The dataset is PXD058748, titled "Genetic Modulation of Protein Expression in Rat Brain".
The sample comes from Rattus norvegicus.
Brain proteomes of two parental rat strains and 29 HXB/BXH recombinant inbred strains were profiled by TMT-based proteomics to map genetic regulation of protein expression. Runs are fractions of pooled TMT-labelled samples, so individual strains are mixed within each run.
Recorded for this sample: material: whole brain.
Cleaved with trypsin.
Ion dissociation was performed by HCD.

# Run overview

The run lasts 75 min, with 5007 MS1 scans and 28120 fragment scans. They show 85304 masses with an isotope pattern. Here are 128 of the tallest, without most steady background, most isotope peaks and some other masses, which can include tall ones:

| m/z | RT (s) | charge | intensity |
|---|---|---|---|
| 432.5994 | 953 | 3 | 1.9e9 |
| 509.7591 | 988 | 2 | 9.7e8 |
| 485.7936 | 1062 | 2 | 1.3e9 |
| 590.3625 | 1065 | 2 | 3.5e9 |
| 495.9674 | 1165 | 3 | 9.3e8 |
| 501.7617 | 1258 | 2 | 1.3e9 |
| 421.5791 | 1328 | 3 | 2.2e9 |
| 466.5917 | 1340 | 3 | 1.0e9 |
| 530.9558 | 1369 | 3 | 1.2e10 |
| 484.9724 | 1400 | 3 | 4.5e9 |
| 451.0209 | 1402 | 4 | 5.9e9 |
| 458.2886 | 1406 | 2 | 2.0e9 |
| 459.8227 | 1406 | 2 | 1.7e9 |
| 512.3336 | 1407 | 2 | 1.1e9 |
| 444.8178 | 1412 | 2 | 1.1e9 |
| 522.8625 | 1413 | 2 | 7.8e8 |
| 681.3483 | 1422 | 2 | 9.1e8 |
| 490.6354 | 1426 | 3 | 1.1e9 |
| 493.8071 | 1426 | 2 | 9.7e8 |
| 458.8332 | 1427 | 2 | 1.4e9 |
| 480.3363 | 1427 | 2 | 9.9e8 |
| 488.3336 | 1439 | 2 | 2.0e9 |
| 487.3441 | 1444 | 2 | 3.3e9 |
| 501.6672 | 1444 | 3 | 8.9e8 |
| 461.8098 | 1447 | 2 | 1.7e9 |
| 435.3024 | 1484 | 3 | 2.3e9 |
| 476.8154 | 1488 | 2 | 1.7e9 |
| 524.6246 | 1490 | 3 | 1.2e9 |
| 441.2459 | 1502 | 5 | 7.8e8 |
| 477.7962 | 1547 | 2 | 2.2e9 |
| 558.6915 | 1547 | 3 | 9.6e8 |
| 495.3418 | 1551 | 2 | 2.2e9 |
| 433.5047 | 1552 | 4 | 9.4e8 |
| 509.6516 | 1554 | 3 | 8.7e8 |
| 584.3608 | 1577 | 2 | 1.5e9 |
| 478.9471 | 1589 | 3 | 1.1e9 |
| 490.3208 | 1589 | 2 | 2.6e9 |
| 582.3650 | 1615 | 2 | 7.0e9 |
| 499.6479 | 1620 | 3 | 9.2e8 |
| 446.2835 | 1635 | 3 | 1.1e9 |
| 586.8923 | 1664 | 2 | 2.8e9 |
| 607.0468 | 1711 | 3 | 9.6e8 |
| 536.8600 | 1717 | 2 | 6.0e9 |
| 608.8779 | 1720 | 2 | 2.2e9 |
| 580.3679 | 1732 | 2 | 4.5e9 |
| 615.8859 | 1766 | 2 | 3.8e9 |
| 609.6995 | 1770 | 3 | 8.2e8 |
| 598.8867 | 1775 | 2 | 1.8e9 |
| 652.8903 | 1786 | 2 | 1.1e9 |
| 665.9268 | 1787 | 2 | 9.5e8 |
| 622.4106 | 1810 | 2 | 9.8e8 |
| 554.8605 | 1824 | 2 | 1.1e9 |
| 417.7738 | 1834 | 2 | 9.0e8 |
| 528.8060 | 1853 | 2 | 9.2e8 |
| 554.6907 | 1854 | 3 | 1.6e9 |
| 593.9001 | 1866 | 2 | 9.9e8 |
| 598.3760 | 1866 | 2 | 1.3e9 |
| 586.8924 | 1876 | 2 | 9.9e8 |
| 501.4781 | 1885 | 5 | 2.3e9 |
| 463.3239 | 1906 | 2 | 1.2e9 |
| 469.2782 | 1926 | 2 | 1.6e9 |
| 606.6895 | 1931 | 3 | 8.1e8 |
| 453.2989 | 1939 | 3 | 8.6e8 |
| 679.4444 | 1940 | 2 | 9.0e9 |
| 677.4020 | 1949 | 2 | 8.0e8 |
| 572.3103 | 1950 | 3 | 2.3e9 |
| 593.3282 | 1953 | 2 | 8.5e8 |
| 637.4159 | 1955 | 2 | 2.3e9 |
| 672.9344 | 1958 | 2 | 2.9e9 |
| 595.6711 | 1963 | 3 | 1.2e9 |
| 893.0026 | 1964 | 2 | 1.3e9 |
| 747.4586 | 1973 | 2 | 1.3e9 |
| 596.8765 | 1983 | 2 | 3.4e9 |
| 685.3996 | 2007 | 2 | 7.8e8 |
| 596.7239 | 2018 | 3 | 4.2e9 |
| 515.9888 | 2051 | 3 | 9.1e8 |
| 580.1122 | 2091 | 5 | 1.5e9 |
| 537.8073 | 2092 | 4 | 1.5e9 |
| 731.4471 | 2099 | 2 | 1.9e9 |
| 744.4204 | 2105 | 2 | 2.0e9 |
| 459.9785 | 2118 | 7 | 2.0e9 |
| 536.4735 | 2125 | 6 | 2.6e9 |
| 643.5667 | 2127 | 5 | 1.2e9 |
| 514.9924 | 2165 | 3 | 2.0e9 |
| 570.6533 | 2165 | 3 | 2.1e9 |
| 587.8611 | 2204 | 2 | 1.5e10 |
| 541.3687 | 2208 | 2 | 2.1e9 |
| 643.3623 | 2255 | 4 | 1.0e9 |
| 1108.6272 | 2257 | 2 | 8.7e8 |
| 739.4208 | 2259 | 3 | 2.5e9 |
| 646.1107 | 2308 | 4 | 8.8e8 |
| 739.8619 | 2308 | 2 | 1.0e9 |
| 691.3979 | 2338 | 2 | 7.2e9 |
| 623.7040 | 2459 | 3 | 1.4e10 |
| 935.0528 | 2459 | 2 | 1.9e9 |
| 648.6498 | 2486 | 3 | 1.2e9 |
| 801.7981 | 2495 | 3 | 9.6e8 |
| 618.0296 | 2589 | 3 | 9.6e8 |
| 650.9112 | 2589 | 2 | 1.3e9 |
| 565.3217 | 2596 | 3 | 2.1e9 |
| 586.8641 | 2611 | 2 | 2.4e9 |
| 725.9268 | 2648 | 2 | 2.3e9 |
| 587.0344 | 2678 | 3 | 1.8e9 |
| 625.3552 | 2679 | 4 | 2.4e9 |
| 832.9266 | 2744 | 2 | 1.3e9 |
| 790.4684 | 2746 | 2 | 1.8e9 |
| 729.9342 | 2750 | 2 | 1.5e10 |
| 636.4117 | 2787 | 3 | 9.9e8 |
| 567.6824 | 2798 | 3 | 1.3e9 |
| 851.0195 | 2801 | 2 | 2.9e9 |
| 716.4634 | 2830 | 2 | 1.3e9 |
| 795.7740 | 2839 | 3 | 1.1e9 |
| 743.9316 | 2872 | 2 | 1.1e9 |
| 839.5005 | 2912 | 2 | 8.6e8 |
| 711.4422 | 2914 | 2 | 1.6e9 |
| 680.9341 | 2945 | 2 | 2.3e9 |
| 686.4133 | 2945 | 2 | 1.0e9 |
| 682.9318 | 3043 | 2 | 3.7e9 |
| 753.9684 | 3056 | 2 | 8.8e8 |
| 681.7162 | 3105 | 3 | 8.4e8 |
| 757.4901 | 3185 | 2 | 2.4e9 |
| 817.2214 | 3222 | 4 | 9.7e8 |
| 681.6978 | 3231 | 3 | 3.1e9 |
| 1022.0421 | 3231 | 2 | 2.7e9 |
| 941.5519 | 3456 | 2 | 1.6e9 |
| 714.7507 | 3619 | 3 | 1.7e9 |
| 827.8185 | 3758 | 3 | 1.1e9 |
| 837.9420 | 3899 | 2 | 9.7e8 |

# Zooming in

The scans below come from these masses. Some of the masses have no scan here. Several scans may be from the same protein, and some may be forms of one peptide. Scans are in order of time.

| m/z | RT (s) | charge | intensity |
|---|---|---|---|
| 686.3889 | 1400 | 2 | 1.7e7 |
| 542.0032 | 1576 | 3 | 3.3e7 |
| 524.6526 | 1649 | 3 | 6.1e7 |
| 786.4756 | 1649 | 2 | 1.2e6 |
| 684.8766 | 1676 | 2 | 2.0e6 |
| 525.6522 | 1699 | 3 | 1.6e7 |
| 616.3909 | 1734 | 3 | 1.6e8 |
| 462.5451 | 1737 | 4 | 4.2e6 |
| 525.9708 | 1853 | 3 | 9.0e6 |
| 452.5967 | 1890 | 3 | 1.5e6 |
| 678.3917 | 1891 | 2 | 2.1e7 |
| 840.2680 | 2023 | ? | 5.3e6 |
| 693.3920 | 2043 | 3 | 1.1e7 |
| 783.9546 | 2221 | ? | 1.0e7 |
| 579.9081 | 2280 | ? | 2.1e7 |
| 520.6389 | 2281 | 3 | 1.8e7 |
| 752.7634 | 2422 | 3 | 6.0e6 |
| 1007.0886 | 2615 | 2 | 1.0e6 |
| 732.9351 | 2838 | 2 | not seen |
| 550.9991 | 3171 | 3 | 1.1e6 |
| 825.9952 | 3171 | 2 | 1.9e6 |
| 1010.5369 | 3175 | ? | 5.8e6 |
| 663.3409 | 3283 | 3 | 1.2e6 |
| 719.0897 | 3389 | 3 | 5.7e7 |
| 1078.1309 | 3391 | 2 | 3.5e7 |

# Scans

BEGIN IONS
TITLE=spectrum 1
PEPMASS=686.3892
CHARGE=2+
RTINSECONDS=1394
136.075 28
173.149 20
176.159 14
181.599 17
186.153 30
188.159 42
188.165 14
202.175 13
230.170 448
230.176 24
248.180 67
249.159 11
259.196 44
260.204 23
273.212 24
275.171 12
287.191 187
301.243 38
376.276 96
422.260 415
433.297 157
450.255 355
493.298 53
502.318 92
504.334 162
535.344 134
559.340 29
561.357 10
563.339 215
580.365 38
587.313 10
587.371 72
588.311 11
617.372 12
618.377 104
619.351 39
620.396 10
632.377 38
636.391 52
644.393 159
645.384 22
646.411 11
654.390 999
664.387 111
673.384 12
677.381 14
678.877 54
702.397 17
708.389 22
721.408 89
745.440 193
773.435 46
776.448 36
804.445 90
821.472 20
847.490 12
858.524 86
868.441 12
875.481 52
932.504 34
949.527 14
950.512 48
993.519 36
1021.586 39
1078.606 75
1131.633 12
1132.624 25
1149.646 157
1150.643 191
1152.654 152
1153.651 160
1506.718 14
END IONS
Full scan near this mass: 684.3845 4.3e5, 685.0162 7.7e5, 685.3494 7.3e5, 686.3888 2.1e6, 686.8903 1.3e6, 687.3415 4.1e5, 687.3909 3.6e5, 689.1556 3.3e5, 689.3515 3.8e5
Ions assigned:
m/z 376.276: y1
m/z 433.297: y2
m/z 504.334: y3
m/z 708.389: y5
m/z 287.191: b1
m/z 450.255: b2
m/z 563.339: b3
m/z 664.387: b4
m/z 721.408: b5
m/z 868.441: b6
m/z 587.371: y4-CH4SO
m/z 644.393: y5-CH4SO
m/z 745.440: y6-CH4SO
m/z 858.524: y7-CH4SO
m/z 1021.586: y8-CH4SO
m/z 804.445: b6-CH4SO
m/z 875.481: b7-CH4SO
m/z 932.504: b8-CH4SO
m/z 259.196: a1
m/z 422.260: a2
m/z 535.344: a3
m/z 636.391: a4
m/z 654.390: p-CH4SO 2+
m/z 677.381: p-H2O 2+
m/z 136.075: imm Y
m/z 230.170: cleaved tag
Top candidate: (+229.16)-GYLTGM(+15.99)AGK(+229.16)
Confidence: confident
Alternative assignments: -
Source protein: Arylsulfatase A (Arsa, F7FF93)

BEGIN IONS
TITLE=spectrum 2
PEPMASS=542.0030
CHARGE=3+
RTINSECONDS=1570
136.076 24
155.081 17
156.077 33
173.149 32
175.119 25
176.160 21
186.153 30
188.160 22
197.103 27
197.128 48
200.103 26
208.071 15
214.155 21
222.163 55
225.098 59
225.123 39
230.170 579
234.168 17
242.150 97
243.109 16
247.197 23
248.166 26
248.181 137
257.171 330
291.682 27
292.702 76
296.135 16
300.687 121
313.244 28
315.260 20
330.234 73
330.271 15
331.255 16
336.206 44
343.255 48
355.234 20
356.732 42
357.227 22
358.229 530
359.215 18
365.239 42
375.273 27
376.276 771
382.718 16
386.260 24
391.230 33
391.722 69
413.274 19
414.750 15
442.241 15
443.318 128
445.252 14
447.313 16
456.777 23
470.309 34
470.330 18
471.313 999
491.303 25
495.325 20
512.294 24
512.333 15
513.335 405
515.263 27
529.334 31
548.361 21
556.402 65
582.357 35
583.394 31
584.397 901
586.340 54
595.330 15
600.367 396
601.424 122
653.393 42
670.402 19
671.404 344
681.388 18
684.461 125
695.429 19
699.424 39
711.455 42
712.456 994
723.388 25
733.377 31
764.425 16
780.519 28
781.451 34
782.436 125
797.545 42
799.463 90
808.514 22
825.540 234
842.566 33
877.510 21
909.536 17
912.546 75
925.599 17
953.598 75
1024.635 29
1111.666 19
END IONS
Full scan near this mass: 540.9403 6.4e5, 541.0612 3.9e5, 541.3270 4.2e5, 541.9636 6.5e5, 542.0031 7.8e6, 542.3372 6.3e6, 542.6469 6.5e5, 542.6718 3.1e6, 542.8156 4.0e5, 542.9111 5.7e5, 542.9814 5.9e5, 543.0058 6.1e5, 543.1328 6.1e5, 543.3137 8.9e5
Ions assigned:
m/z 376.276: y1
m/z 513.335: y2
m/z 257.171: y2 2+
m/z 600.367: y3
m/z 300.687: y3 2+
m/z 671.404: y4
m/z 336.206: y4 2+
m/z 799.463: y5
m/z 912.546: y6
m/z 456.777: y6 2+
m/z 358.229: b1
m/z 471.313: b2
m/z 584.397: b3
m/z 712.456: b4
m/z 825.540: b5
m/z 953.598: b6
m/z 1024.635: b7
m/z 1111.666: b8
m/z 495.325: y2-H2O
m/z 582.357: y3-H2O
m/z 291.682: y3-H2O 2+
m/z 653.393: y4-H2O
m/z 781.451: y5-H2O
m/z 782.436: y5-NH3
m/z 391.230: y5-H2O 2+
m/z 391.722: y5-NH3 2+
m/z 512.294: y7-NH3 2+
m/z 695.429: b4-NH3
m/z 808.514: b5-NH3
m/z 330.234: a1
m/z 443.318: a2
m/z 556.402: a3
m/z 684.461: a4
m/z 797.545: a5
m/z 925.599: a6
m/z 197.103: SH-CO internal
m/z 200.103: QA internal
m/z 214.155: LQ-CO internal
m/z 225.098: SH internal
m/z 242.150: LQ internal
m/z 296.135: ASH internal
m/z 355.234: ILQ internal
m/z 230.170: cleaved tag
Top candidate: (+229.16)-QILQLQASHK(+229.16)
Confidence: confident
Alternative assignments: -
Source protein: Ribosome-binding protein 1 (Rrbp1, F1M853)

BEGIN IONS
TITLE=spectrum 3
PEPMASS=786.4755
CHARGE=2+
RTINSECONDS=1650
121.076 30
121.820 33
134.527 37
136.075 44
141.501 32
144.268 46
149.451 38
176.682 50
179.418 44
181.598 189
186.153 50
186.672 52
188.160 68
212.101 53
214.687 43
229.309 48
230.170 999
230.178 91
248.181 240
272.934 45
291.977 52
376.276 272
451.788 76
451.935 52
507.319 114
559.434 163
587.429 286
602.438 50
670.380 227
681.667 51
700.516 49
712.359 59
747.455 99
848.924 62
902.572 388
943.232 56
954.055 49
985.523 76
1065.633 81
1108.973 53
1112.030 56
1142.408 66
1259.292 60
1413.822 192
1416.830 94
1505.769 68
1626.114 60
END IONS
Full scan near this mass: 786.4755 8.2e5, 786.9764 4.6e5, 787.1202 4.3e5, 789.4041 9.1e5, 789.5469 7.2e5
Ions assigned:
m/z 376.276: y1
m/z 507.319: y2
m/z 670.380: y3
m/z 985.523: y6
m/z 587.429: b1
m/z 700.516: b2
m/z 902.572: b4
m/z 451.788: b4 2+
m/z 1065.633: b5
m/z 559.434: a1
m/z 136.075: imm Y
m/z 230.170: cleaved tag
Top candidate: (+229.16)-K(+229.16)ISDYMK(+229.16)
Confidence: fairly confident
Alternative assignments: -
Source protein: Glutathione S-transferase Mu 7 (Gstm7, P08009) (or a close relative)

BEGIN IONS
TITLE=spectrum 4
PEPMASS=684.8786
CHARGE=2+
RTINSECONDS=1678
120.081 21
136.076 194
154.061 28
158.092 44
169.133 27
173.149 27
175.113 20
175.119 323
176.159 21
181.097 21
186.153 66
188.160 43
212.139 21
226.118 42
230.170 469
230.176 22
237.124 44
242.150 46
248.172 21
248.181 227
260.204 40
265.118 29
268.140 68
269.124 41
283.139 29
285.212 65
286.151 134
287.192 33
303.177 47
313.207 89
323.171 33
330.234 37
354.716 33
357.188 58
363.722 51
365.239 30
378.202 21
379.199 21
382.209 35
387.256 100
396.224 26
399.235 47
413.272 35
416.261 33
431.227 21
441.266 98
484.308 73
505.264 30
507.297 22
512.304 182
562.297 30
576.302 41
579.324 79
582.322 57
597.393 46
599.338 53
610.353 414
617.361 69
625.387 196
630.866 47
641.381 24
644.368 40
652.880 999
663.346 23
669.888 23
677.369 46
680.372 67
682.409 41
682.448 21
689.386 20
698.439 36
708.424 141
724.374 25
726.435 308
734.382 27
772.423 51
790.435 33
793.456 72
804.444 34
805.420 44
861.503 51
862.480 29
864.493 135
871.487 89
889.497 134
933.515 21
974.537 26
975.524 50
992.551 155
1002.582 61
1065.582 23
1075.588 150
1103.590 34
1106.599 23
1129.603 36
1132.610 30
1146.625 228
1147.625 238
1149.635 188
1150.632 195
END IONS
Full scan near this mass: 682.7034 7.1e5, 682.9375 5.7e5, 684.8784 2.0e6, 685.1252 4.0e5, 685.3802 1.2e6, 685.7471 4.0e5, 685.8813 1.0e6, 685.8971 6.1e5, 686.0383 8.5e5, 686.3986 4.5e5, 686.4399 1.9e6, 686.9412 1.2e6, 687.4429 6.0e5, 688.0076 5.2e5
Ions assigned:
m/z 175.119: y1
m/z 303.177: y2
m/z 416.261: y3
m/z 579.324: y4
m/z 680.372: y5
m/z 793.456: y6
m/z 864.493: y7
m/z 992.551: y8
m/z 505.264: b2
m/z 576.302: b3
m/z 689.386: b4
m/z 790.435: b5
m/z 158.092: y1-NH3
m/z 286.151: y2-NH3
m/z 399.235: y3-NH3
m/z 562.297: y4-NH3
m/z 663.346: y5-NH3
m/z 974.537: y8-H2O
m/z 975.524: y8-NH3
m/z 441.266: b2-CH4SO
m/z 512.304: b3-CH4SO
m/z 625.387: b4-CH4SO
m/z 726.435: b5-CH4SO
m/z 772.423: b5-H2O
m/z 889.497: b6-CH4SO
m/z 1002.582: b7-CH4SO
m/z 652.880: p-CH4SO 2+
m/z 136.076: imm Y
m/z 230.170: cleaved tag
Top candidate: (+229.16)-M(+15.99)QALTYLQR
Confidence: confident
Alternative assignments: -
Source protein: Golgi brefeldin A resistant guanine nucleotide exchange factor 1 (Gbf1, F1M8X9)

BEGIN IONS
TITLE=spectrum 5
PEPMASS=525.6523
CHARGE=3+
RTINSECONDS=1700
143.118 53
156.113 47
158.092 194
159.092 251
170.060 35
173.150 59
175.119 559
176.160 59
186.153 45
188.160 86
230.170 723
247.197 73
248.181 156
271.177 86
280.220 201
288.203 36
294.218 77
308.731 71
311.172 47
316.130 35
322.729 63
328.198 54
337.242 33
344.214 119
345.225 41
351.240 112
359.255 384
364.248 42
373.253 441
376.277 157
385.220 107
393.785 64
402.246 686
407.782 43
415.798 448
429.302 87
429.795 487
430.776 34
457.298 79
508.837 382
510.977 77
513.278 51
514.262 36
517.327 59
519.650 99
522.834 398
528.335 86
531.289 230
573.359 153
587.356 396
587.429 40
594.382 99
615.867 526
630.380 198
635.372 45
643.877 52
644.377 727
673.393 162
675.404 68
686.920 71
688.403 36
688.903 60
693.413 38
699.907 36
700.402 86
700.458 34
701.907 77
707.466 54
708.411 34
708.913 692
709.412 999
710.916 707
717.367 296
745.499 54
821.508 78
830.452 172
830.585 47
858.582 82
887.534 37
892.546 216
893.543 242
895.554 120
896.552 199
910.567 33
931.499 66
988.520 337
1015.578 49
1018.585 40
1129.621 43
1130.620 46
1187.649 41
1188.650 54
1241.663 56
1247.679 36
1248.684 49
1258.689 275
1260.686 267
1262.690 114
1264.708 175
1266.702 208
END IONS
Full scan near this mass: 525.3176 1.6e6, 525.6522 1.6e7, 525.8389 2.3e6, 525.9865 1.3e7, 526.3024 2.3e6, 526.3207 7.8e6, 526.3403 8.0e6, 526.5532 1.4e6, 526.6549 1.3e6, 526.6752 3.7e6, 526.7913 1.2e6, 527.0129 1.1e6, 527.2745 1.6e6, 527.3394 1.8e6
Ions assigned:
m/z 175.119: y1
m/z 288.203: y2
m/z 345.225: y3
m/z 402.246: y4
m/z 531.289: y5
m/z 717.367: y6
m/z 830.452: y7
m/z 931.499: y8
m/z 311.172: y8 3+
m/z 988.520: y9
m/z 587.429: b1
m/z 294.218: b1 2+
m/z 322.729: b2 2+
m/z 745.499: b3
m/z 373.253: b3 2+
m/z 858.582: b4
m/z 429.795: b4 2+
m/z 522.834: b5 2+
m/z 587.356: b6 2+
m/z 615.867: b7 2+
m/z 644.377: b8 2+
m/z 158.092: y1-NH3
m/z 271.177: y2-NH3
m/z 328.198: y3-NH3
m/z 385.220: y4-NH3
m/z 513.278: y5-H2O
m/z 514.262: y5-NH3
m/z 364.248: b3-H2O 2+
m/z 635.372: b8-H2O 2+
m/z 830.585: a4
m/z 519.650: p-H2O 3+
m/z 316.130: WE internal
m/z 159.092: imm W
m/z 230.170: cleaved tag
Top candidate: (+229.16)-K(+229.16)GTLWEGGIR
Confidence: confident
Alternative assignments: -
Source protein: Arylsulfatase B (Arsb, P50430)

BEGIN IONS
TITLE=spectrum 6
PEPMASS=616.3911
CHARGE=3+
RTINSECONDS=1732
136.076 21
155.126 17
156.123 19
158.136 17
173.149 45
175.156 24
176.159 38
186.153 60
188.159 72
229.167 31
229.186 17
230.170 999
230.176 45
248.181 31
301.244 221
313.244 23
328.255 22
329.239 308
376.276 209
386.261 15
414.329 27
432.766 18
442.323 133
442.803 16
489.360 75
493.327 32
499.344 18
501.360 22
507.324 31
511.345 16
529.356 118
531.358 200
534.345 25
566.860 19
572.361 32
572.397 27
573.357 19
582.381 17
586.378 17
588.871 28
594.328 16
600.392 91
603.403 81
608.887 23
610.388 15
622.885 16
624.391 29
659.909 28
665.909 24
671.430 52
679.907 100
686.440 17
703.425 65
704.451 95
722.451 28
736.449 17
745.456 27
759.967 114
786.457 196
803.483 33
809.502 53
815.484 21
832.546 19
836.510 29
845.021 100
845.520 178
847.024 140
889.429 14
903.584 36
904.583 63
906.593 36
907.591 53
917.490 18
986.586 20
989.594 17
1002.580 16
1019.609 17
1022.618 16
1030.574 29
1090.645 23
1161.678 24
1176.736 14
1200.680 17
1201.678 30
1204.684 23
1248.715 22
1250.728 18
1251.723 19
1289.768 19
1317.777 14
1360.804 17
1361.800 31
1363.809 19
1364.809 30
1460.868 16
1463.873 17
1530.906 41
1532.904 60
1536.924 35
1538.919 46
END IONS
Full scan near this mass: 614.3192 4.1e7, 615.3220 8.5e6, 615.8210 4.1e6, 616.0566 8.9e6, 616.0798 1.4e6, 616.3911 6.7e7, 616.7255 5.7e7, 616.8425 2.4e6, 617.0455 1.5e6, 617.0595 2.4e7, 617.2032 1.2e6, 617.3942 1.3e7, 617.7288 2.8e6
Ions assigned:
m/z 376.276: y1
m/z 489.360: y2
m/z 603.403: y3
m/z 704.451: y4
m/z 531.358: y5 2+
m/z 1176.736: y6
m/z 588.871: y6 2+
m/z 624.391: y7 2+
m/z 659.909: y8 2+
m/z 703.425: y9 2+
m/z 759.967: y10 2+
m/z 329.239: b1
m/z 442.323: b2
m/z 529.356: b3
m/z 600.392: b4
m/z 671.430: b5
m/z 786.457: b6
m/z 572.361: b7 2+
m/z 622.885: b8 2+
m/z 679.907: b9 2+
m/z 736.449: b10 2+
m/z 586.378: y3-NH3
m/z 686.440: y4-H2O
m/z 511.345: b3-H2O
m/z 582.381: b4-H2O
m/z 301.244: a1
m/z 414.329: a2
m/z 501.360: a3
m/z 572.397: a4
m/z 610.388: p-H2O 3+
m/z 573.357: K(+229.16)TN internal
m/z 230.170: cleaved tag
Top candidate: (+229.16)-VLSAADK(+229.16)TNIK(+229.16)
Confidence: confident
Alternative assignments: -
Source protein: a variant or close relative of Hemoglobin subunit alpha-1/2 (Hba1, P01946)

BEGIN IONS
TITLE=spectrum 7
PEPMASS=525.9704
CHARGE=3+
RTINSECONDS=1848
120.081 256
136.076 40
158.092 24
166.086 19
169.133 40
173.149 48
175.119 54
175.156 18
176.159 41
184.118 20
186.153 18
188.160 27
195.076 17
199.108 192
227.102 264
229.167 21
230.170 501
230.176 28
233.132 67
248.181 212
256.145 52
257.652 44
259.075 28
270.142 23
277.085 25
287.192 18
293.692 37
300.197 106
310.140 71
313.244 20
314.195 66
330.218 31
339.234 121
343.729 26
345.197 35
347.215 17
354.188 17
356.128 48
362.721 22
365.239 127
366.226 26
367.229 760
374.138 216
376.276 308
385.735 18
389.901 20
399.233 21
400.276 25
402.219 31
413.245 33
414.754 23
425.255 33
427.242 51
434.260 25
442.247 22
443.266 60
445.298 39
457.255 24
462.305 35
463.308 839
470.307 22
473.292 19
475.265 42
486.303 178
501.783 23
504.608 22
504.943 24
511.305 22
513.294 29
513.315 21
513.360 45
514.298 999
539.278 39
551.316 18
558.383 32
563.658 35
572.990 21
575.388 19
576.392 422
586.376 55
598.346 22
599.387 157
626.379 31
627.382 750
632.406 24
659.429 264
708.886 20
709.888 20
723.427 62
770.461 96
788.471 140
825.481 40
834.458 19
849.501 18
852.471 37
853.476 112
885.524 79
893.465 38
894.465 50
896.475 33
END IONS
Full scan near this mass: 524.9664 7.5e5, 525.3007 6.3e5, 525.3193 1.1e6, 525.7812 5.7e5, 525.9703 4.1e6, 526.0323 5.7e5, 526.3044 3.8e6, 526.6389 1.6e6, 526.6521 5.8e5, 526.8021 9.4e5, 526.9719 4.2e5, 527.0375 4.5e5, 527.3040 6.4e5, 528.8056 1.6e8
Ions assigned:
m/z 376.276: y1
m/z 463.308: y2
m/z 576.392: y3
m/z 723.427: y4
m/z 852.471: y5
m/z 475.265: y6 2+
m/z 367.229: b1
m/z 184.118: b1 2+
m/z 514.298: b2
m/z 257.652: b2 2+
m/z 627.382: b3
m/z 314.195: b3 2+
m/z 362.721: b4 2+
m/z 853.476: b5
m/z 427.242: b5 2+
m/z 445.298: y2-H2O
m/z 558.383: y3-H2O
m/z 659.429: y4-CH4SO
m/z 788.471: y5-CH4SO
m/z 834.458: y5-H2O
m/z 885.524: y6-CH4SO
m/z 443.266: y6-CH4SO 2+
m/z 339.234: a1
m/z 486.303: a2
m/z 599.387: a3
m/z 825.481: a5
m/z 199.108: PE-CO internal
m/z 227.102: PE internal
m/z 259.075: EM(+15.99)-H2O internal
m/z 277.085: EM(+15.99) internal
m/z 356.128: PEM(+15.99)-H2O internal
m/z 374.138: PEM(+15.99) internal
m/z 120.081: imm F
m/z 230.170: cleaved tag
Top candidate: (+229.16)-HFLPEM(+15.99)LSK(+229.16)
Confidence: confident
Alternative assignments: -
Source protein: Eukaryotic translation initiation factor 4 gamma 2 (Eif4g2, A0ABZ3NNC4)

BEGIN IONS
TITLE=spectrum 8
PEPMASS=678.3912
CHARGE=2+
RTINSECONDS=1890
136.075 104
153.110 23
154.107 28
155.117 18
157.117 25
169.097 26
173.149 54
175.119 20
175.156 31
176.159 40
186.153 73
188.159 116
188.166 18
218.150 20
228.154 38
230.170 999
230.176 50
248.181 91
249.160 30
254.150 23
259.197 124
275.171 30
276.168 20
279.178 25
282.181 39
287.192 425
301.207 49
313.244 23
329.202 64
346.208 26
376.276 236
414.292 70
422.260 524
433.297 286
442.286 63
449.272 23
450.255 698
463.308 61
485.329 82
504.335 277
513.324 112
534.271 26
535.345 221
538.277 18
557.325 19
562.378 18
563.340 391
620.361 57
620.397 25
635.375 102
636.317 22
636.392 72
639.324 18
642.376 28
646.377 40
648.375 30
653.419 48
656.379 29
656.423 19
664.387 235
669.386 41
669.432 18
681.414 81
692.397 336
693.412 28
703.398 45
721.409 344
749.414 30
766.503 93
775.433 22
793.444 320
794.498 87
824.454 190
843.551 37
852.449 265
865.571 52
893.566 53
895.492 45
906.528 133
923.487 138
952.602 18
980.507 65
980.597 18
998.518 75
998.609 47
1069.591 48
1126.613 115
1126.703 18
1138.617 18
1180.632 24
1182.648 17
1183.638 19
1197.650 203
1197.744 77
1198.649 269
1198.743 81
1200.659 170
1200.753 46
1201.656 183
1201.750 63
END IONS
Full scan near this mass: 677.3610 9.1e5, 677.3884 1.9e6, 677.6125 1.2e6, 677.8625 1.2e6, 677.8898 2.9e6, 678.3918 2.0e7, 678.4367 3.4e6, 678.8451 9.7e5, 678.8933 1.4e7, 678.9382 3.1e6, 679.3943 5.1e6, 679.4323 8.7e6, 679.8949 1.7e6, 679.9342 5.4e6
Compared with scan 1, the neutral mass is about 16.00 Da lighter. Shared peaks include that scan's b1, b2, b3, b4, b5, y1, y2 and y3. Moved by the same mass: that scan's b6 to 852.449, y5 to 692.397.
Ions assigned:
m/z 376.276: y1
m/z 433.297: y2
m/z 504.335: y3
m/z 635.375: y4
m/z 692.397: y5
m/z 793.444: y6
m/z 906.528: y7
m/z 1069.591: y8
m/z 287.192: b1
m/z 450.255: b2
m/z 563.340: b3
m/z 664.387: b4
m/z 721.409: b5
m/z 852.449: b6
m/z 923.487: b7
m/z 980.507: b8
m/z 775.433: y6-H2O
m/z 646.377: b4-H2O
m/z 703.398: b5-H2O
m/z 259.197: a1
m/z 422.260: a2
m/z 535.345: a3
m/z 636.392: a4
m/z 693.412: a5
m/z 824.454: a6
m/z 895.492: a7
m/z 669.386: p-H2O 2+
m/z 136.075: imm Y
m/z 230.170: cleaved tag
Top candidate: (+229.16)-GYLTGMAGK(+229.16)
Confidence: confident
Alternative assignments: -
Source protein: Arylsulfatase A (Arsa, F7FF93)

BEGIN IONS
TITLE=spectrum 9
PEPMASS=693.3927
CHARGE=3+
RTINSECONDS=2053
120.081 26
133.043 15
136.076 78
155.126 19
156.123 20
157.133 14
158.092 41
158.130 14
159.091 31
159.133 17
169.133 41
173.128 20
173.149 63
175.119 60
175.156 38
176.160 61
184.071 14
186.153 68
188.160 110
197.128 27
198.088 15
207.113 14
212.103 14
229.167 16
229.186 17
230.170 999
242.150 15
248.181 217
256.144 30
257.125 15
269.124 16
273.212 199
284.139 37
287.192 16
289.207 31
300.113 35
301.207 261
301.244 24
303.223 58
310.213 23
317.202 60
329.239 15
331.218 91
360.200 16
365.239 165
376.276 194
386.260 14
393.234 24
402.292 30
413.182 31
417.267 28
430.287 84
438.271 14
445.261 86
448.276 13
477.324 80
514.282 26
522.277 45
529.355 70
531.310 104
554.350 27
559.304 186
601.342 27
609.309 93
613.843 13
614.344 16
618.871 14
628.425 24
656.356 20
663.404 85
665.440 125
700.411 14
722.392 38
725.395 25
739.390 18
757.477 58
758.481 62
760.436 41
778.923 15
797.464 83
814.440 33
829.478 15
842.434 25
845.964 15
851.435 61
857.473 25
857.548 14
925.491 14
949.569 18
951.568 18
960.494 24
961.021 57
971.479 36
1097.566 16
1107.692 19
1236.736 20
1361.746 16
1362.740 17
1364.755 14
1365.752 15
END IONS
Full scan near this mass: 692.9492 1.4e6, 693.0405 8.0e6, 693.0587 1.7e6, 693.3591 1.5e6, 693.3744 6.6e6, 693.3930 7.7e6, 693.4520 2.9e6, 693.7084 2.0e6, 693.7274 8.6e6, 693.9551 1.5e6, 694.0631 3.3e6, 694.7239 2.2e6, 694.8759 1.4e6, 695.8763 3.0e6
Ions assigned:
m/z 376.276: y1
m/z 477.324: y2
m/z 663.404: y3
m/z 1107.692: y5
m/z 554.350: y5 2+
m/z 1236.736: y6
m/z 618.871: y6 2+
m/z 760.436: y8 2+
m/z 331.218: b1
m/z 445.261: b2
m/z 559.304: b3
m/z 656.356: b4
m/z 842.434: b5
m/z 971.479: b6
m/z 303.223: a1
m/z 417.267: a2
m/z 531.310: a3
m/z 814.440: a5
m/z 413.182: PWE internal
m/z 857.473: PWESK(+229.16) internal
m/z 159.091: imm W
m/z 230.170: cleaved tag
Top candidate: (+229.16)-TNNPWESK(+229.16)WTK(+229.16)
Confidence: confident
Alternative assignments: -
Source protein: ATP synthase F(0) complex subunit 8 (Mt-atp8, P11608)
Further peaks fit a co-eluting peptide: (+229.16)-YESLELC(+57.02)RPVLQQGR [z=3] - y1 175.119, y3 360.200, b2 522.277, y5 601.342, b3 609.309, y6 700.411, b4 722.392, y7 797.464, b5 851.435

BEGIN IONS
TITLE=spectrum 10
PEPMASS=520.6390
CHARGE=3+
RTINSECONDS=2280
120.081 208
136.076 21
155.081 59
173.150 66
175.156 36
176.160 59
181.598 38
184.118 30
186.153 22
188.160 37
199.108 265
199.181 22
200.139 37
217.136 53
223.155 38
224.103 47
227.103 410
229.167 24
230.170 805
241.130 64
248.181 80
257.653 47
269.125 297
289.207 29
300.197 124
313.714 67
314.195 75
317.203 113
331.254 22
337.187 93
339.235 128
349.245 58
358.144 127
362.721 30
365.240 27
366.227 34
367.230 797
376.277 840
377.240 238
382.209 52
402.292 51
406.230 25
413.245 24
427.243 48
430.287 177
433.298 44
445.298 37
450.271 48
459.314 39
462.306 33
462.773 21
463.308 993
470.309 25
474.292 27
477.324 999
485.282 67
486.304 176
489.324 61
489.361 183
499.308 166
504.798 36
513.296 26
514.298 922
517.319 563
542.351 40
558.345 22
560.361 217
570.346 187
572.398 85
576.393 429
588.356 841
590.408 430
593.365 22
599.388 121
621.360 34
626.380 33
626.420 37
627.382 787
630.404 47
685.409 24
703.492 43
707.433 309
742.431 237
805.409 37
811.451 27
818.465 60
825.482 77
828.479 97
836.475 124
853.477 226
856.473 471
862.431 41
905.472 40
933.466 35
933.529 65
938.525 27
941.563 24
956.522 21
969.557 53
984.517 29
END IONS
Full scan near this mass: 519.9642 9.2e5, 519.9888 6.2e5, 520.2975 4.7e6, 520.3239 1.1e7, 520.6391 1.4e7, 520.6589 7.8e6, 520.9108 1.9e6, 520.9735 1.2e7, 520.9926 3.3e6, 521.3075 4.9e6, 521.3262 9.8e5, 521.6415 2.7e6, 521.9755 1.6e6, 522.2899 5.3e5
Relative to scan 7, the neutral mass is about 15.99 Da lighter. Shared peaks include scan 7's b3, b3 2+, b4 2+, b5, b5 2+, y1, y2 and y3. Moved by the same mass: that scan's y4 to 707.433, y5 to 836.475.
Ions assigned:
m/z 376.277: y1
m/z 463.308: y2
m/z 576.393: y3
m/z 707.433: y4
m/z 836.475: y5
m/z 933.529: y6
m/z 367.230: b1
m/z 184.118: b1 2+
m/z 514.298: b2
m/z 257.653: b2 2+
m/z 627.382: b3
m/z 314.195: b3 2+
m/z 362.721: b4 2+
m/z 853.477: b5
m/z 427.243: b5 2+
m/z 984.517: b6
m/z 445.298: y2-H2O
m/z 223.155: y2-H2O 2+
m/z 818.465: y5-H2O
m/z 339.235: a1
m/z 486.304: a2
m/z 599.388: a3
m/z 825.482: a5
m/z 956.522: a6
m/z 199.108: PE-CO internal
m/z 227.103: PE internal
m/z 358.144: PEM internal
m/z 120.081: imm F
m/z 230.170: cleaved tag
Top candidate: (+229.16)-HFLPEMLSK(+229.16)
Confidence: confident
Alternative assignments: -
Source protein: Eukaryotic translation initiation factor 4 gamma 2 (Eif4g2, A0ABZ3NNC4)

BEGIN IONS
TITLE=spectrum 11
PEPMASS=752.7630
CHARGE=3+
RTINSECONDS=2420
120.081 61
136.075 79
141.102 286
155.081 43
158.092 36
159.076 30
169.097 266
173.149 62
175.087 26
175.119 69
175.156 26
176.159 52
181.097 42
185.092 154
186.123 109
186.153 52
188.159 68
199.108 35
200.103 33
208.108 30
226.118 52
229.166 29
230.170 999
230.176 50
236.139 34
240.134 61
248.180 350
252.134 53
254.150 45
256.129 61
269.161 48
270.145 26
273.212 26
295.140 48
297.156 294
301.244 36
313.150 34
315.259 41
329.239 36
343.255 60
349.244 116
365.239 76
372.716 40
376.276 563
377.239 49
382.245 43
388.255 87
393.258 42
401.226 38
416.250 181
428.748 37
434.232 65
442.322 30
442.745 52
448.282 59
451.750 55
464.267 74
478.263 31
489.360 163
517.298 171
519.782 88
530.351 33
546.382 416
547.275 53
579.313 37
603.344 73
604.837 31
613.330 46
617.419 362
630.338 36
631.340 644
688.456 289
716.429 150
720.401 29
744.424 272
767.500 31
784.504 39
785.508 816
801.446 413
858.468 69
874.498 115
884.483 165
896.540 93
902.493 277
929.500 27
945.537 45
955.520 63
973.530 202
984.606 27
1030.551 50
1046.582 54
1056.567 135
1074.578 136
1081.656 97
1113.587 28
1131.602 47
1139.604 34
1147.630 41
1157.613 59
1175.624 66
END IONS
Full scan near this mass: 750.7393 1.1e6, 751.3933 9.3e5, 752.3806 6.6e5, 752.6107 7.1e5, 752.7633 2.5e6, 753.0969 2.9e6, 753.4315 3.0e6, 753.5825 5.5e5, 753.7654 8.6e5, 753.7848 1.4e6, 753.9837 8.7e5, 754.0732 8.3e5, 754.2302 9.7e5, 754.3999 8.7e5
Ions assigned:
m/z 376.276: y1
m/z 489.360: y2
m/z 546.382: y3
m/z 617.419: y4
m/z 688.456: y5
m/z 785.508: y6
m/z 393.258: y6 2+
m/z 984.606: y8
m/z 1081.656: y9
m/z 416.250: b1
m/z 517.298: b2
m/z 631.340: b3
m/z 744.424: b4
m/z 801.446: b5
m/z 902.493: b6
m/z 973.530: b7
m/z 1074.578: b8
m/z 1175.624: b9
m/z 896.540: y7-NH3
m/z 613.330: b3-H2O
m/z 884.483: b6-H2O
m/z 955.520: b7-H2O
m/z 1056.567: b8-H2O
m/z 1157.613: b9-H2O
m/z 388.255: a1
m/z 603.344: a3
m/z 716.429: a4
m/z 874.498: a6
m/z 945.537: a7
m/z 1046.582: a8
m/z 1147.630: a9
m/z 141.102: PA-CO internal
m/z 159.076: GT internal
m/z 169.097: PA internal
m/z 181.097: TP-H2O internal
m/z 199.108: TP internal
m/z 200.103: AQ internal
m/z 226.118: QP internal
m/z 240.134: PAA internal
m/z 252.134: TPA-H2O internal
m/z 270.145: TPA internal
m/z 297.156: PAQ internal
m/z 230.170: cleaved tag
Top candidate: (+229.16)-WTNLGTATTPAQPAAGLK(+229.16)
Confidence: confident
Alternative assignments: -
Source protein: Amyloid beta A4 precursor protein-binding family B member 1-interacting protein (Apbb1ip, A0ABK0L790)

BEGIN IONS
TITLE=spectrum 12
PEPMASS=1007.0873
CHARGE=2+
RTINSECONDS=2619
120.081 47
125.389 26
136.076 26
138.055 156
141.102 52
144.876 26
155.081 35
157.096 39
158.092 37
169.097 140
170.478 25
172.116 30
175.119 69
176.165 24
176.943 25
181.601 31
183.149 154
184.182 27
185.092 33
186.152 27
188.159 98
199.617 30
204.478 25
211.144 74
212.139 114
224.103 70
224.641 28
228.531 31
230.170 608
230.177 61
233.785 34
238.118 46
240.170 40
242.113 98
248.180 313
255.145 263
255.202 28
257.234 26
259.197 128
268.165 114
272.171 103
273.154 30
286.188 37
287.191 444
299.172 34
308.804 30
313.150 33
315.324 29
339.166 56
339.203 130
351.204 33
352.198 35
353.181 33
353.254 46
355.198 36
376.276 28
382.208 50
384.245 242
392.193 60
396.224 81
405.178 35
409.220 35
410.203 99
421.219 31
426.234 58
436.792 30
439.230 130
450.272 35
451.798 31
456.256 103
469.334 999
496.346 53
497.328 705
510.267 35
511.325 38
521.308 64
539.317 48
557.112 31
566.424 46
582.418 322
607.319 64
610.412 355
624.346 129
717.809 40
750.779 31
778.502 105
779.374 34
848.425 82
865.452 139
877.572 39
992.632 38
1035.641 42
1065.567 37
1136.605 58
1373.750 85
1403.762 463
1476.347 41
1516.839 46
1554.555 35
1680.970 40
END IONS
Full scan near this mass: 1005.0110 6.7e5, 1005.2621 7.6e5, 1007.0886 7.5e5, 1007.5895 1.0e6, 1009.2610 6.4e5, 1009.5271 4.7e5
Ions assigned:
m/z 175.119: y1
m/z 272.171: y2
m/z 456.256: y4
m/z 624.346: y6
m/z 865.452: y9
m/z 1065.567: y11
m/z 1136.605: y12
m/z 1403.762: y15
m/z 1516.839: y16
m/z 287.191: b1
m/z 384.245: b2
m/z 497.328: b3
m/z 610.412: b4
m/z 778.502: b6
m/z 877.572: b7
m/z 1035.641: b9
m/z 158.092: y1-NH3
m/z 255.145: y2-NH3
m/z 439.230: y4-NH3
m/z 510.267: y5-NH3
m/z 607.319: y6-NH3
m/z 848.425: y9-NH3
m/z 259.197: a1
m/z 469.334: a3
m/z 582.418: a4
m/z 141.102: PA-CO internal
m/z 155.081: PG internal
m/z 157.096: SP-CO internal
m/z 169.097: PA internal
m/z 183.149: PI-CO internal
m/z 185.092: SP internal
m/z 211.144: PI internal
m/z 224.103: PGS-H2O internal
m/z 242.113: PGS internal
m/z 268.165: PAV internal
m/z 313.150: GSPA internal
m/z 339.166: PGSP internal
m/z 339.203: PAVA internal
m/z 353.181: SPAP internal
m/z 355.198: SLPG internal
m/z 410.203: PGSPA internal
m/z 426.234: PAVAS internal
m/z 539.317: PAVASL internal
m/z 230.170: cleaved tag
Top candidate: (+229.16)-GPIIPAVASLPGSPAPSPR
Confidence: confident
Alternative assignments: -
Source protein: Formin 2 (Fmn2, A0A8I6AUE2)

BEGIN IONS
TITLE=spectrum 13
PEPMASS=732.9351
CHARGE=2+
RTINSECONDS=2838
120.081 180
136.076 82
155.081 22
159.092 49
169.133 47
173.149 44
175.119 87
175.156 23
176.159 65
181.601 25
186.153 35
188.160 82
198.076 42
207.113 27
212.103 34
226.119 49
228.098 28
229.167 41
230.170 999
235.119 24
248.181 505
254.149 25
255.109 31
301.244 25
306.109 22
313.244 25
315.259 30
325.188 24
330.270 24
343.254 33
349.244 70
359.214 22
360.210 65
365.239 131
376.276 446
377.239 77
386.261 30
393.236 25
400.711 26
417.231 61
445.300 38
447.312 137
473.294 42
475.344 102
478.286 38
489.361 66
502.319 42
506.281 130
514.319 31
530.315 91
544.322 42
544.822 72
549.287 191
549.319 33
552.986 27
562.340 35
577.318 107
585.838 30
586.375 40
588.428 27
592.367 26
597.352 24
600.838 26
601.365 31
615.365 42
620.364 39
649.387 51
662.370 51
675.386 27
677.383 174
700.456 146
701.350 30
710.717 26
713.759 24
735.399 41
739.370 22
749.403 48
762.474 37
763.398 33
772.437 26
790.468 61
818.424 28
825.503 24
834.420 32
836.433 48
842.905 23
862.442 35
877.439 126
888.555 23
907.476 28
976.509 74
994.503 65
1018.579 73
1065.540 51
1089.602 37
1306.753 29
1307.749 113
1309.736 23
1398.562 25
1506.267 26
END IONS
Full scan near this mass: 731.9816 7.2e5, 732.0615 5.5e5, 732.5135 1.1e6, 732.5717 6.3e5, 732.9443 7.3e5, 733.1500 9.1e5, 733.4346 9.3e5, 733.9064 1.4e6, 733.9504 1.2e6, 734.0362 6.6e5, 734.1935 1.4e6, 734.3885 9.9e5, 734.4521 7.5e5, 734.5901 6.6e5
Ions assigned:
m/z 376.276: y1
m/z 489.361: y2
m/z 588.428: y3
m/z 888.555: y5
m/z 544.822: y7 2+
m/z 377.239: b1
m/z 506.281: b2
m/z 577.318: b3
m/z 763.398: b4
m/z 877.439: b5
m/z 976.509: b6
m/z 1089.602: b7
m/z 349.244: a1
m/z 478.286: a2
m/z 549.319: a3
m/z 735.399: a4
m/z 120.081: imm F
m/z 159.092: imm W
m/z 230.170: cleaved tag
Top candidate: (+229.16)-FEAWNVIK(+229.16)
Confidence: confident
Alternative assignments: -
Source protein: Pro-interleukin-16 (Il16, A0A8I6AF93)

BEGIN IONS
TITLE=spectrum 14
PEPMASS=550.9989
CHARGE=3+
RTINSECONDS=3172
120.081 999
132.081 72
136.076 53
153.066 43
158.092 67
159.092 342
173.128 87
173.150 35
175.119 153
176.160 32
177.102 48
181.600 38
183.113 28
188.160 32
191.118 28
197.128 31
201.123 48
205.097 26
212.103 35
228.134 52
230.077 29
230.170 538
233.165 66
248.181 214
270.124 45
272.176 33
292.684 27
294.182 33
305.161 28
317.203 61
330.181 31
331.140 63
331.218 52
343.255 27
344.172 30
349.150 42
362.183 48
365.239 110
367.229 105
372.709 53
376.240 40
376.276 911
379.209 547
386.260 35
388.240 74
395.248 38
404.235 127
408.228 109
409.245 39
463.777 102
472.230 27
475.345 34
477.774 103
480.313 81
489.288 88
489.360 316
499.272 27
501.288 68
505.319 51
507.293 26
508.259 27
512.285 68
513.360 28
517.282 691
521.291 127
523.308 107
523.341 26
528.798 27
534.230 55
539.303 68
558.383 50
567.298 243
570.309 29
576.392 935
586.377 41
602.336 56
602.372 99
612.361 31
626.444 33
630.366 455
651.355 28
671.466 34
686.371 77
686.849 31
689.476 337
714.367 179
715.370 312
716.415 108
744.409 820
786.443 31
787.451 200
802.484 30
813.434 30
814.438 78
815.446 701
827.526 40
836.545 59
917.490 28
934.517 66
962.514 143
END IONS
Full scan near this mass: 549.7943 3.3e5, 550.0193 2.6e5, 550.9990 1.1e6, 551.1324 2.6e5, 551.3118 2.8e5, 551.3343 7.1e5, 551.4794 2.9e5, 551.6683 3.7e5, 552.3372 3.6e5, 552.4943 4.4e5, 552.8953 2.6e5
Ions assigned:
m/z 376.276: y1
m/z 489.360: y2
m/z 576.392: y3
m/z 689.476: y4
m/z 836.545: y5
m/z 331.218: b1
m/z 388.240: b2
m/z 517.282: b3
m/z 630.366: b4
m/z 744.409: b5
m/z 815.446: b6
m/z 962.514: b7
m/z 558.383: y3-H2O
m/z 671.466: y4-H2O
m/z 499.272: b3-H2O
m/z 612.361: b4-H2O
m/z 489.288: a3
m/z 602.372: a4
m/z 716.415: a5
m/z 787.451: a6
m/z 934.517: a7
m/z 173.128: LS-CO internal
m/z 183.113: LS-H2O internal
m/z 201.123: LS internal
m/z 228.134: LN internal
m/z 120.081: imm F
m/z 230.170: cleaved tag
Top candidate: (+229.16)-TGELNAFLSLK(+229.16)
Confidence: confident
Alternative assignments: -
Source protein: SANT and BTB domain regulator of class switch recombination (Sanbr, A1A5R8)

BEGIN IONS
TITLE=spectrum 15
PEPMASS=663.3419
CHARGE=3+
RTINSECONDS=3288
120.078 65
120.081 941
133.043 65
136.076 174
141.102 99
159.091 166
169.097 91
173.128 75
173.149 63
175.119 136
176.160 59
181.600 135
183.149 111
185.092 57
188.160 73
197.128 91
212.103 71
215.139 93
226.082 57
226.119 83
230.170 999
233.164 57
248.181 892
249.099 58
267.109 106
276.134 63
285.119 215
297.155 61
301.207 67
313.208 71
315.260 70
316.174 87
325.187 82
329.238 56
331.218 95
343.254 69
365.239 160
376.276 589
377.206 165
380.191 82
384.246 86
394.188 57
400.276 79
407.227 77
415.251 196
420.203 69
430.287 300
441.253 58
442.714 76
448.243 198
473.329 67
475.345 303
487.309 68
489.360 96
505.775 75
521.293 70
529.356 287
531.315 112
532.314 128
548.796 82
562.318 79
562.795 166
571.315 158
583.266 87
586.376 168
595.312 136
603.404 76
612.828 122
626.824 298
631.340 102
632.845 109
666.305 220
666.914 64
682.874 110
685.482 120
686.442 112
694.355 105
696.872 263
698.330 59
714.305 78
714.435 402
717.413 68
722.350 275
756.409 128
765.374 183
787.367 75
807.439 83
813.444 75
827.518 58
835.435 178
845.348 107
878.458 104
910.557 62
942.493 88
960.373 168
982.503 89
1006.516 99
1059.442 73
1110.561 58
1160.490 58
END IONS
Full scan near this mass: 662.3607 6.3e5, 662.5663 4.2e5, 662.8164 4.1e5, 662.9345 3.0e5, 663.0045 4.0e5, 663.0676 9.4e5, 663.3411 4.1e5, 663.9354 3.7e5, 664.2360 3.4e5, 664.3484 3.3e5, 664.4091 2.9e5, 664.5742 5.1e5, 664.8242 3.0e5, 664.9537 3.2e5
Ions assigned:
m/z 175.119: y1
m/z 666.305: y6
m/z 765.374: y7
m/z 878.458: y8
m/z 1006.516: y9
m/z 415.251: b2
m/z 562.318: b3
m/z 722.350: b4
m/z 835.435: b5
m/z 982.503: b6
m/z 1110.561: b7
m/z 694.355: a4
m/z 807.439: a5
m/z 120.081: imm F
m/z 133.043: imm C(cam)
m/z 230.170: cleaved tag
Top candidate: (+229.16)-GQFC(+57.02)IFQLVSTESSR
Confidence: confident
Alternative assignments: -
Source protein: Nucleoporin 160 (Nup160, D3ZBL6)
Further peaks fit a co-eluting peptide: (+229.16)-TVVGQITVDMMYGGMR [z=3] - y4 420.203, b2 430.287, b3 529.356, y5 583.266, b4 586.376, y6 714.305, b5 714.435, b6 827.518, y7 845.348, y8 960.373, y9 1059.442, y10 1160.490

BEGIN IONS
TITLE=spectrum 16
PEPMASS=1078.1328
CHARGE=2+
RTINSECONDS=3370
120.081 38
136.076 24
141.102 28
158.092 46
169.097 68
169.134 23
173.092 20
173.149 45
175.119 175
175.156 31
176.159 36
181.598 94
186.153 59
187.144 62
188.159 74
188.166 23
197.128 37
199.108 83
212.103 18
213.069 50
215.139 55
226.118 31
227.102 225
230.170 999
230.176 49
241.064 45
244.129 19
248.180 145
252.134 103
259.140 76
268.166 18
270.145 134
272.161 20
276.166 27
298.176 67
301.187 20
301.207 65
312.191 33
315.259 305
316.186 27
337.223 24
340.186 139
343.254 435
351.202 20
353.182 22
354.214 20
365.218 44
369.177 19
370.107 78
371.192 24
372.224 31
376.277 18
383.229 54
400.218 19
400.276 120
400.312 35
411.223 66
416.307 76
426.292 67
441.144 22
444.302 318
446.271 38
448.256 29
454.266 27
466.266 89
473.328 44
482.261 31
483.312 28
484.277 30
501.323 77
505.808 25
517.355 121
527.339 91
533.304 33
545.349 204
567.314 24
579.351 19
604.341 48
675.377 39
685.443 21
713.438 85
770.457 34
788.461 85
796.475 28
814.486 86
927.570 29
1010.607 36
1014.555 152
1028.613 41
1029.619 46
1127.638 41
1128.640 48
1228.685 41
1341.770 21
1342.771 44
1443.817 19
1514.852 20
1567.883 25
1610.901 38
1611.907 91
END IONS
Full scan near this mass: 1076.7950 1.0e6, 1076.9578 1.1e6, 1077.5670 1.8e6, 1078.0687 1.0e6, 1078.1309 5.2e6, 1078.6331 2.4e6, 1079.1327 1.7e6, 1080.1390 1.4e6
Ions assigned:
m/z 175.119: y1
m/z 276.166: y2
m/z 446.271: y4
m/z 533.304: y5
m/z 604.341: y6
m/z 675.377: y7
m/z 788.461: y8
m/z 1014.555: y10
m/z 1127.638: y11
m/z 1228.685: y12
m/z 1341.770: y13
m/z 1610.901: y16
m/z 343.254: b1
m/z 444.302: b2
m/z 545.349: b3
m/z 713.438: b5
m/z 814.486: b6
m/z 927.570: b7
m/z 1028.613: b8
m/z 158.092: y1-NH3
m/z 259.140: y2-NH3
m/z 372.224: y3-NH3
m/z 770.457: y8-H2O
m/z 426.292: b2-H2O
m/z 527.339: b3-H2O
m/z 796.475: b6-H2O
m/z 1010.607: b8-H2O
m/z 315.259: a1
m/z 416.307: a2
m/z 517.355: a3
m/z 685.443: a5
m/z 252.134: TPA-H2O internal
m/z 270.145: TPA internal
m/z 272.161: GLT internal
m/z 298.176: TLT-H2O internal
m/z 312.191: TLP internal
m/z 316.186: TLT internal
m/z 340.186: LPE internal
m/z 371.192: TTPA internal
m/z 383.229: PATL internal
m/z 411.223: PEIA internal
m/z 482.261: PEIAA internal
m/z 484.277: PATLT internal
m/z 230.170: cleaved tag
m/z 1029.619: b8 iso1
m/z 1128.640: y11 iso1
Top candidate: (+229.16)-LTTPATLTLPEIAASGLTR
Confidence: confident
Alternative assignments: -
Source protein: Protein rogdi homolog (Rogdi, Q4V7D2)

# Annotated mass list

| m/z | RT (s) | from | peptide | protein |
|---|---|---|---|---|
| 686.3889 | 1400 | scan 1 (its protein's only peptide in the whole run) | (+229.16)-GYLTGM(+15.99)AGK(+229.16) | Arsa (rests on one peptide) |
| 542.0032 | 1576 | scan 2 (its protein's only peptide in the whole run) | (+229.16)-QILQLQASHK(+229.16) | Rrbp1 (rests on one peptide) |
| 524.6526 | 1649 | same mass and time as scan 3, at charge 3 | (+229.16)-K(+229.16)ISDYMK(+229.16) | Gstm7 (or a close relative) |
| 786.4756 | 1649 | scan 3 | (+229.16)-K(+229.16)ISDYMK(+229.16) | Gstm7 (or a close relative) |
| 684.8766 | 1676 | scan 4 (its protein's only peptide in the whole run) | (+229.16)-M(+15.99)QALTYLQR | Gbf1 (rests on one peptide) |
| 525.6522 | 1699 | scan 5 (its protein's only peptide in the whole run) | (+229.16)-K(+229.16)GTLWEGGIR | Arsb (rests on one peptide) |
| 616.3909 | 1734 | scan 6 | (+229.16)-VLSAADK(+229.16)TNIK(+229.16) | a variant or close relative of Hba1 |
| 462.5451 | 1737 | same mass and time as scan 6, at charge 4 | (+229.16)-VLSAADK(+229.16)TNIK(+229.16) | a variant or close relative of Hba1 |
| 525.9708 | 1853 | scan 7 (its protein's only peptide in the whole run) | (+229.16)-HFLPEM(+15.99)LSK(+229.16) | Eif4g2 (rests on one peptide) |
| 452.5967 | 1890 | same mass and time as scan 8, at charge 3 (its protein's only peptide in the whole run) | (+229.16)-GYLTGMAGK(+229.16) | Arsa (rests on one peptide) |
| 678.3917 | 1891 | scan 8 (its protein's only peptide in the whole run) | (+229.16)-GYLTGMAGK(+229.16) | Arsa (rests on one peptide) |
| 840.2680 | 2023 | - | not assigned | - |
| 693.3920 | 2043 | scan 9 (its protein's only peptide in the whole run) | (+229.16)-TNNPWESK(+229.16)WTK(+229.16) | Mt-atp8 (rests on one peptide) |
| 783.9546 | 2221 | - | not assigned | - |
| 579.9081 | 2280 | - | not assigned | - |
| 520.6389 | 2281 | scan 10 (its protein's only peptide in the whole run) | (+229.16)-HFLPEMLSK(+229.16) | Eif4g2 (rests on one peptide) |
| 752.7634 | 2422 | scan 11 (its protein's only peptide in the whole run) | (+229.16)-WTNLGTATTPAQPAAGLK(+229.16) | Apbb1ip (rests on one peptide) |
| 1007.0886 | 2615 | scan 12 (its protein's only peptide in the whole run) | (+229.16)-GPIIPAVASLPGSPAPSPR | Fmn2 (rests on one peptide) |
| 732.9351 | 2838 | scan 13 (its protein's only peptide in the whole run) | (+229.16)-FEAWNVIK(+229.16) | Il16 (rests on one peptide) |
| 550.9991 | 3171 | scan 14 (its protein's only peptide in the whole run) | (+229.16)-TGELNAFLSLK(+229.16) | Sanbr (rests on one peptide) |
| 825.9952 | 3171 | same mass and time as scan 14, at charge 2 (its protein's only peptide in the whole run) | (+229.16)-TGELNAFLSLK(+229.16) | Sanbr (rests on one peptide) |
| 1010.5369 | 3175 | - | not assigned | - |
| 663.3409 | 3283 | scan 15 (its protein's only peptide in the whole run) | (+229.16)-GQFC(+57.02)IFQLVSTESSR | Nup160 (rests on one peptide) |
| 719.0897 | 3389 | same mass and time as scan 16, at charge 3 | (+229.16)-LTTPATLTLPEIAASGLTR | Rogdi |
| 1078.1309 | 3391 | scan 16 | (+229.16)-LTTPATLTLPEIAASGLTR | Rogdi |